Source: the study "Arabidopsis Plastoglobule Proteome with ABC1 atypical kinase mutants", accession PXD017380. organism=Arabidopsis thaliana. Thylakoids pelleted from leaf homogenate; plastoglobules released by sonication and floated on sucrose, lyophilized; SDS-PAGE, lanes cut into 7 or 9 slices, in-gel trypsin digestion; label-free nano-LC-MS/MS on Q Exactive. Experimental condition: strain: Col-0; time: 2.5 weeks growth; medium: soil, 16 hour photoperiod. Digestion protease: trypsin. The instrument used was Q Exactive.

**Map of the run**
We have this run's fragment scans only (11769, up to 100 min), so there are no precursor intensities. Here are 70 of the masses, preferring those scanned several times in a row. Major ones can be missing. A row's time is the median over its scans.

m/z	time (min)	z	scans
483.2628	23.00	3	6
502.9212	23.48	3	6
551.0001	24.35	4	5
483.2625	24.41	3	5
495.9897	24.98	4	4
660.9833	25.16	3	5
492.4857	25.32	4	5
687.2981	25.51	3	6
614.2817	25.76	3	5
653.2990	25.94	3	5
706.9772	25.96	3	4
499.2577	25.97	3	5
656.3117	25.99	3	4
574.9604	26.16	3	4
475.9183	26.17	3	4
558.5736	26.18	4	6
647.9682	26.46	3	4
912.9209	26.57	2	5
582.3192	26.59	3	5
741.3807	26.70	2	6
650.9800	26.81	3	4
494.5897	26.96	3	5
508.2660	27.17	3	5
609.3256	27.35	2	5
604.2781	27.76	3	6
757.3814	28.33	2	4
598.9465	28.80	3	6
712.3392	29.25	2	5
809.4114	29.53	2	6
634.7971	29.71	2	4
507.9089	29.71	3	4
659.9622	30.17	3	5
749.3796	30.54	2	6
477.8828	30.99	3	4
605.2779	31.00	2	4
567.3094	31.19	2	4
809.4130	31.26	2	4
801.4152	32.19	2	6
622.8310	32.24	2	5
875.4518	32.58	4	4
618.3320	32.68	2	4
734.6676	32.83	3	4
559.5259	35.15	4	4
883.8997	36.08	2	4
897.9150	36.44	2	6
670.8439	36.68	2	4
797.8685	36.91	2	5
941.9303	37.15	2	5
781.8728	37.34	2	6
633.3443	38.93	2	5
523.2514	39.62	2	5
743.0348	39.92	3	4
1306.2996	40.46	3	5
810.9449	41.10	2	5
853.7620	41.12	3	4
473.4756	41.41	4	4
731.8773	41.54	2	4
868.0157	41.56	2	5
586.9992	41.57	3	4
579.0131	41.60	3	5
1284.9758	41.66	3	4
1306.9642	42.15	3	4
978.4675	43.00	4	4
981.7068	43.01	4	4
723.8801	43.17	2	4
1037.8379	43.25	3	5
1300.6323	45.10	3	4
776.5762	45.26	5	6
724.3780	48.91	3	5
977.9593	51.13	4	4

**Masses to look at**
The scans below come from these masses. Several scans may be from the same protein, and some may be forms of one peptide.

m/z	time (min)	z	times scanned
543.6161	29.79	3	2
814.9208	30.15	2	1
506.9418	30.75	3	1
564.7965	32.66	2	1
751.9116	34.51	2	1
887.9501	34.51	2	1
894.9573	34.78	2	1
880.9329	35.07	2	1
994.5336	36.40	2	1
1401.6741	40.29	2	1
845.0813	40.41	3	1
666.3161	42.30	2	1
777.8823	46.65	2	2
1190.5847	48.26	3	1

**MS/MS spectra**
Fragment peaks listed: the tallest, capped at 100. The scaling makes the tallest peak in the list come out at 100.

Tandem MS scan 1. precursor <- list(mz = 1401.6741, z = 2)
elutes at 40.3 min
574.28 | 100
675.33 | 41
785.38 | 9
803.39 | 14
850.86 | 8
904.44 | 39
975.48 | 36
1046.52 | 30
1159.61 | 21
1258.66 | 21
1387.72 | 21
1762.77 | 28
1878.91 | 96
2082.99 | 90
Assignment: AYNSNGLGFGDGYVEVLAATQTPGESGK (90%)
Source protein: Glucose-1-phosphate adenylyltransferase large subunit 1, chloroplastic (ADG2, P55229)
Marked peaks:
m/z 574.28: y6
m/z 675.33: y7
m/z 803.39: y8
m/z 904.44: y9
m/z 975.48: y10
m/z 1046.52: y11
m/z 1159.61: y12
m/z 1258.66: y13
m/z 1387.72: y14
m/z 1878.91: y19
m/z 2082.99: y21
m/z 785.38: y8-H2O

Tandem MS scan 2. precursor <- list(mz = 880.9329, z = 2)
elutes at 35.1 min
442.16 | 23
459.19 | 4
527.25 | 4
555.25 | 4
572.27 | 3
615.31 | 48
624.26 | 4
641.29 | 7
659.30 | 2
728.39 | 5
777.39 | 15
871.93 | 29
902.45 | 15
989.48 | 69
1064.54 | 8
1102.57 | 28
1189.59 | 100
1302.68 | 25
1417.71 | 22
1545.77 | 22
Assignment: QSGADISISC(pam)IPIDDR (90%)
Source protein: Glucose-1-phosphate adenylyltransferase large subunit 1, chloroplastic (ADG2, P55229)
Marked peaks:
m/z 615.31: y5
m/z 728.39: y6
m/z 902.45: y7
m/z 989.48: y8
m/z 1102.57: y9
m/z 1189.59: y10
m/z 1302.68: y11
m/z 1417.71: y12
m/z 1545.77: y14
m/z 572.27: b6
m/z 659.30: b7
m/z 442.16: b5-NH3
m/z 555.25: b6-NH3
m/z 641.29: b7-H2O
m/z 871.93: prec-H2O^2

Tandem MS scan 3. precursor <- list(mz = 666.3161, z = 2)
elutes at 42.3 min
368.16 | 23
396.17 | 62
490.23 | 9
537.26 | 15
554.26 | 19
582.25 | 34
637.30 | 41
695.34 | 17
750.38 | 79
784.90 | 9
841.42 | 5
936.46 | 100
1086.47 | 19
Assignment: (pyro)-QFHWLFEDAR (99%)
Source protein: Glucose-1-phosphate adenylyltransferase large subunit 1, chloroplastic (ADG2, P55229)
Marked peaks:
m/z 490.23: y4
m/z 637.30: y5
m/z 750.38: y6
m/z 936.46: y7
m/z 537.26: y8^2
m/z 396.17: b3
m/z 582.25: b4
m/z 695.34: b5
m/z 1086.47: b8
m/z 554.26: a4

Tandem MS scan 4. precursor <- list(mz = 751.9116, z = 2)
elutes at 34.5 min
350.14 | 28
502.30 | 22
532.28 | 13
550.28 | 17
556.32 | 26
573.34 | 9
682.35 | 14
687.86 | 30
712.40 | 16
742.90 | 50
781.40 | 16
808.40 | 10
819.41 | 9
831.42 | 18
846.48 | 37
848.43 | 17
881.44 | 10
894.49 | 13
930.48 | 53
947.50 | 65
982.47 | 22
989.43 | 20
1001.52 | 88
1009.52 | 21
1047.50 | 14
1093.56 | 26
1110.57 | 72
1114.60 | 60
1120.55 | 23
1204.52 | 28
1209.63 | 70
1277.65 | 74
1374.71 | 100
Assignment: KPYIASMGVYVFK (99%)
Source protein: Glucose-1-phosphate adenylyltransferase large subunit 1, chloroplastic (ADG2, P55229)
Marked peaks:
m/z 556.32: y4
m/z 712.40: y6
m/z 930.48: y8
m/z 1001.52: y9
m/z 1114.60: y10
m/z 1277.65: y11
m/z 1374.71: y12
m/z 687.86: y12^2
m/z 502.30: b4
m/z 573.34: b5
m/z 848.43: b8
m/z 947.50: b9
m/z 1110.57: b10
m/z 1209.63: b11
m/z 1093.56: b10-NH3
m/z 742.90: prec-H2O^2
m/z 532.28: internal PYIAS

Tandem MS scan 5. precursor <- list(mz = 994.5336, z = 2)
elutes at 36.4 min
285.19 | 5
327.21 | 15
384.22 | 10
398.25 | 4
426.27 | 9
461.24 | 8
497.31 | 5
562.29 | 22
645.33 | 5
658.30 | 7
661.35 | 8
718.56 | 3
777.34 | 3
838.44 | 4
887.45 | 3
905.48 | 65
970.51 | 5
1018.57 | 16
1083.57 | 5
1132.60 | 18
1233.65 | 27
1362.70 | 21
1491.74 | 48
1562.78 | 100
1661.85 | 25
Assignment: IAAAVAEETNLPFVTAENK (90%)
Source protein: Fumarate hydratase 1, mitochondrial (FUM1, P93033) (or a close relative)
Marked peaks:
m/z 461.24: y4
m/z 562.29: y5
m/z 661.35: y6
m/z 905.48: y8
m/z 1018.57: y9
m/z 1132.60: y10
m/z 1233.65: y11
m/z 1362.70: y12
m/z 1491.74: y13
m/z 1562.78: y14
m/z 1661.85: y15
m/z 327.21: b4
m/z 426.27: b5
m/z 497.31: b6
m/z 1083.57: b11
m/z 887.45: y8-H2O
m/z 838.44: b9-H2O
m/z 645.33: internal PFVTAE

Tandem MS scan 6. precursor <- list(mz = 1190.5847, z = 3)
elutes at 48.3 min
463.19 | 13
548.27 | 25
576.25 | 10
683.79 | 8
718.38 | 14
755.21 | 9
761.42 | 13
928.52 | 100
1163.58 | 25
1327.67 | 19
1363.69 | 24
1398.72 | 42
Assignment: DTVM(ox)LGADYYETEAEVAALLAEGNVPIGIGENTK (60%)
Source protein: Glucose-1-phosphate adenylyltransferase large subunit 1, chloroplastic (ADG2, P55229), if the peptide is right
Marked peaks:
m/z 548.27: y5
m/z 718.38: y7
m/z 928.52: y9
m/z 1327.67: y13
m/z 1398.72: y14
m/z 463.19: b4

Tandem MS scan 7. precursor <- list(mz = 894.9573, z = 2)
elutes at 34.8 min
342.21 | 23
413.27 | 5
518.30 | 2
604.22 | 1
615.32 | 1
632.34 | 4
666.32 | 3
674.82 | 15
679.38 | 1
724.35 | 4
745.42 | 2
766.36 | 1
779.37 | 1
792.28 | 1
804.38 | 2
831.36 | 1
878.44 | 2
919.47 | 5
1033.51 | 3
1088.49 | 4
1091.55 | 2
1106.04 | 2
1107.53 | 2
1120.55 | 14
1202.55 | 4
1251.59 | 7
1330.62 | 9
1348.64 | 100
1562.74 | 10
Assignment: LIDVPMSNC(pam)INSGINK (90%)
Source protein: Glucose-1-phosphate adenylyltransferase large subunit 1, chloroplastic (ADG2, P55229)
Marked peaks:
m/z 518.30: y5
m/z 632.34: y6
m/z 745.42: y7
m/z 919.47: y8
m/z 1033.51: y9
m/z 1120.55: y10
m/z 1251.59: y11
m/z 1348.64: y12
m/z 674.82: y12^2
m/z 724.35: y13^2
m/z 1562.74: y14
m/z 1330.62: y12-H2O
m/z 604.22: internal PMSNC(pam)

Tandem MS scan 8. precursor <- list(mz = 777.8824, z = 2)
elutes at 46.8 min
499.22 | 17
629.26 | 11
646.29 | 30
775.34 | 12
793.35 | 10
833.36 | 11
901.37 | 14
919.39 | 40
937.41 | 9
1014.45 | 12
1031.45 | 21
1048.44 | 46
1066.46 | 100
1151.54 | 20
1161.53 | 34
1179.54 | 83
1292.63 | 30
Assignment: FPTANDFGSEIIPF (90%)
Source protein: Glucose-1-phosphate adenylyltransferase large subunit 1, chloroplastic (ADG2, P55229)
Marked peaks:
m/z 646.29: b6
m/z 793.35: b7
m/z 937.41: b9
m/z 1066.46: b10
m/z 1179.54: b11
m/z 1292.63: b12
m/z 629.26: b6-NH3
m/z 775.34: b7-H2O
m/z 833.36: b8-NH3
m/z 919.39: b9-H2O
m/z 1048.44: b10-H2O
m/z 1161.53: b11-H2O
m/z 1151.54: a11
m/z 499.22: internal PTAND

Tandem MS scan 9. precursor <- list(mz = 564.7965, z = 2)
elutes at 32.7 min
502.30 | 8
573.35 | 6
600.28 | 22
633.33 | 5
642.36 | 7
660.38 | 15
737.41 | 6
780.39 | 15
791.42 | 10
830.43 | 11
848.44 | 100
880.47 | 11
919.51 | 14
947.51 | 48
Relative to scan 4, the neutral mass is about 374.23 Da lighter. The peaks in common include that scan's b4, b8 and b9.
Assignment: KPYIASMGVY (99%)
Source protein: Glucose-1-phosphate adenylyltransferase large subunit 1, chloroplastic (ADG2, P55229)
Marked peaks:
m/z 502.30: b4
m/z 660.38: b6
m/z 791.42: b7
m/z 848.44: b8
m/z 947.51: b9
m/z 642.36: b6-H2O
m/z 830.43: b8-H2O
m/z 919.51: a9

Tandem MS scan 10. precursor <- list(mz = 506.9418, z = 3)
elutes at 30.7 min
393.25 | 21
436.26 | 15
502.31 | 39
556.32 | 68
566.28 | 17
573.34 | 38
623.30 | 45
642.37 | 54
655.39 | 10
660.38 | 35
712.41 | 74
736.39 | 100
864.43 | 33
Compared with scan 4, this peptide measures about 15.99 Da heavier. Recurring here: scan 4's b4, b5, y4 and y6. Shifted by that mass: that scan's b8 to 864.43.
Assignment: KPYIASM(ox)GVYVFK (99%)
Source protein: Glucose-1-phosphate adenylyltransferase large subunit 1, chloroplastic (ADG2, P55229)
Marked peaks:
m/z 393.25: y3
m/z 556.32: y4
m/z 655.39: y5
m/z 712.41: y6
m/z 502.31: b4
m/z 573.34: b5
m/z 660.38: b6
m/z 864.43: b8
m/z 642.37: b6-H2O

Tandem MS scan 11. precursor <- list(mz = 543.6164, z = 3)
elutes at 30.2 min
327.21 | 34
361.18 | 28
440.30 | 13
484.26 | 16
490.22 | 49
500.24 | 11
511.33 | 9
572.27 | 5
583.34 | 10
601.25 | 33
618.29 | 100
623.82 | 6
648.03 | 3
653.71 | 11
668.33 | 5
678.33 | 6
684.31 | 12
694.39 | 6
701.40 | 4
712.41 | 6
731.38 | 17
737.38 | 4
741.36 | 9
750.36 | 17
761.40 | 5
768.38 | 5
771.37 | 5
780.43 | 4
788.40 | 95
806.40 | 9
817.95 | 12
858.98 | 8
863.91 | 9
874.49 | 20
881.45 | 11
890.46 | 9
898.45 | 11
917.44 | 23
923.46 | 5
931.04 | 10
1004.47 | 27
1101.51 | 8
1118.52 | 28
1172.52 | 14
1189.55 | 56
Assignment: NVIIANSEGIQEADR (99%)
Source protein: Glucose-1-phosphate adenylyltransferase large subunit 1, chloroplastic (ADG2, P55229)
Marked peaks:
m/z 361.18: y3
m/z 490.22: y4
m/z 618.29: y5
m/z 731.38: y6
m/z 788.40: y7
m/z 917.44: y8
m/z 1004.47: y9
m/z 1118.52: y10
m/z 1189.55: y11
m/z 440.30: b4
m/z 511.33: b5
m/z 712.41: b7
m/z 898.45: b9
m/z 601.25: y5-NH3
m/z 771.37: y7-NH3
m/z 1172.52: y11-NH3
m/z 694.39: b7-H2O
m/z 881.45: b9-NH3

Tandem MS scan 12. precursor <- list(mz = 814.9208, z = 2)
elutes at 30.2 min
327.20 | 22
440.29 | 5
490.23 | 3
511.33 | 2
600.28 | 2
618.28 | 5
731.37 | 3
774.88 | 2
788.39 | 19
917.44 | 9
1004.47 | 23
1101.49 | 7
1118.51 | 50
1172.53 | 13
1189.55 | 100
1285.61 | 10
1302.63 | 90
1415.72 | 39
Same neutral mass as scan 11, at another charge and at about the same time. Recurring here: scan 11's b5, y4, y6, y7, y8, y9, y10 and y11.
Assignment: NVIIANSEGIQEADR (99%)
Source protein: Glucose-1-phosphate adenylyltransferase large subunit 1, chloroplastic (ADG2, P55229)
Marked peaks:
m/z 490.23: y4
m/z 731.37: y6
m/z 788.39: y7
m/z 917.44: y8
m/z 1004.47: y9
m/z 1118.51: y10
m/z 1189.55: y11
m/z 1302.63: y12
m/z 1415.72: y13
m/z 327.20: b3
m/z 440.29: b4
m/z 511.33: b5
m/z 600.28: y5-H2O
m/z 1101.49: y10-NH3
m/z 1172.53: y11-NH3
m/z 1285.61: y12-NH3

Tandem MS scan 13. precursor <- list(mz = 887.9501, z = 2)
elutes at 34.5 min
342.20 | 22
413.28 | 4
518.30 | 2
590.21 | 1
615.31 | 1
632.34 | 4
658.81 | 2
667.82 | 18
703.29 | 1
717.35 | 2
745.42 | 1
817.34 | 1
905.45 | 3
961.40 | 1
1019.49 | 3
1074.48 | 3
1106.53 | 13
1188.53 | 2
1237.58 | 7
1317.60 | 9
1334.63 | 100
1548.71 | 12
Relative to scan 7, this peptide measures about 14.01 Da lighter. Recurring here: that scan's y5, y6 and y7. Shifted by that mass: that scan's y8 to 905.45, y9 to 1019.49, y10 to 1106.53, y11 to 1237.58, y12 to 1334.63.
Assignment: LIDVPMSNC(cam)INSGINK (99%)
Source protein: Glucose-1-phosphate adenylyltransferase large subunit 1, chloroplastic (ADG2, P55229)
Marked peaks:
m/z 518.30: y5
m/z 632.34: y6
m/z 745.42: y7
m/z 905.45: y8
m/z 1019.49: y9
m/z 1106.53: y10
m/z 1237.58: y11
m/z 1334.63: y12
m/z 667.82: y12^2
m/z 717.35: y13^2
m/z 1548.71: y14
m/z 342.20: b3
m/z 615.31: y6-NH3
m/z 1317.60: y12-NH3
m/z 658.81: y12-H2O^2
m/z 590.21: internal PMSNC(cam)

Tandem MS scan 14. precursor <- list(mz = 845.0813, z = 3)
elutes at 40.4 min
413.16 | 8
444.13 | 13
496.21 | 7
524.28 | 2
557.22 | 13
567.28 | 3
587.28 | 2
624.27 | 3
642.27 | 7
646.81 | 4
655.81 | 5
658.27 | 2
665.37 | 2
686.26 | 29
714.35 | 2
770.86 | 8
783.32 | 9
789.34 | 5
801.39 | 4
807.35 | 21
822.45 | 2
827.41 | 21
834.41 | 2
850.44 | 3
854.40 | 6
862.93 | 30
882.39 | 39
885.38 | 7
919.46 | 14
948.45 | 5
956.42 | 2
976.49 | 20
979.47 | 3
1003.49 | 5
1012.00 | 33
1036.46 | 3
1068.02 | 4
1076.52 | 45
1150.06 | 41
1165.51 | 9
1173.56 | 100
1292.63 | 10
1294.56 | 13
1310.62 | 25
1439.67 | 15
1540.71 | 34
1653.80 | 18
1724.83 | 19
Assignment: SFFEANLALTEHPGAFSFYDAAK (99%)
Source protein: Glucose-1-phosphate adenylyltransferase large subunit 1, chloroplastic (ADG2, P55229)
Marked peaks:
m/z 567.28: y5
m/z 714.35: y6
m/z 801.39: y7
m/z 948.45: y8
m/z 1076.52: y10
m/z 1173.56: y11
m/z 587.28: y11^2
m/z 1310.62: y12
m/z 655.81: y12^2
m/z 1439.67: y13
m/z 1540.71: y14
m/z 770.86: y14^2
m/z 1653.80: y15
m/z 827.41: y15^2
m/z 1724.83: y16
m/z 862.93: y16^2
m/z 919.46: y17^2
m/z 976.49: y18^2
m/z 1012.00: y19^2
m/z 1150.06: y21^2
m/z 1292.63: y12-H2O
m/z 646.81: y12-H2O^2
m/z 854.40: y16-NH3^2
m/z 1003.49: y19-NH3^2
m/z 1068.02: y20-NH3^2

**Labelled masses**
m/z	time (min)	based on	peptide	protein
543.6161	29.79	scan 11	NVIIANSEGIQEADR	ADG2
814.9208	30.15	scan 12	NVIIANSEGIQEADR	ADG2
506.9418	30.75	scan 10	KPYIASM(ox)GVYVFK	ADG2
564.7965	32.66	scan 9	KPYIASMGVY	ADG2
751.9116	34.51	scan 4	KPYIASMGVYVFK	ADG2
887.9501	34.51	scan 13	LIDVPMSNC(cam)INSGINK	ADG2
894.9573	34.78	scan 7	LIDVPMSNC(pam)INSGINK	ADG2
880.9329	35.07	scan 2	QSGADISISC(pam)IPIDDR	ADG2
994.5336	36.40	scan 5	IAAAVAEETNLPFVTAENK	FUM1 (or a close relative)
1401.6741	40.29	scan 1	AYNSNGLGFGDGYVEVLAATQTPGESGK	ADG2
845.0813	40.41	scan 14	SFFEANLALTEHPGAFSFYDAAK	ADG2
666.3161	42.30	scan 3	(pyro)-QFHWLFEDAR	ADG2
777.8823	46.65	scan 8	FPTANDFGSEIIPF	ADG2
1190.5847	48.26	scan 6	DTVM(ox)LGADYYETEAEVAALLAEGNVPIGIGENTK (uncertain)	ADG2, if the peptide is right

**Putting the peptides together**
- Scans 1, 2, 3, 4, 7, 8, 9, 10, 11, 12, 13 and 14: 9 peptides of Glucose-1-phosphate adenylyltransferase large subunit 1, chloroplastic (ADG2, P55229). These scans cover residues 123-138, 157-184, 196-205, 234-249, 297-309, 321-334, 358-380 and 482-496 of its 522 residues. Scan 6 may belong here too.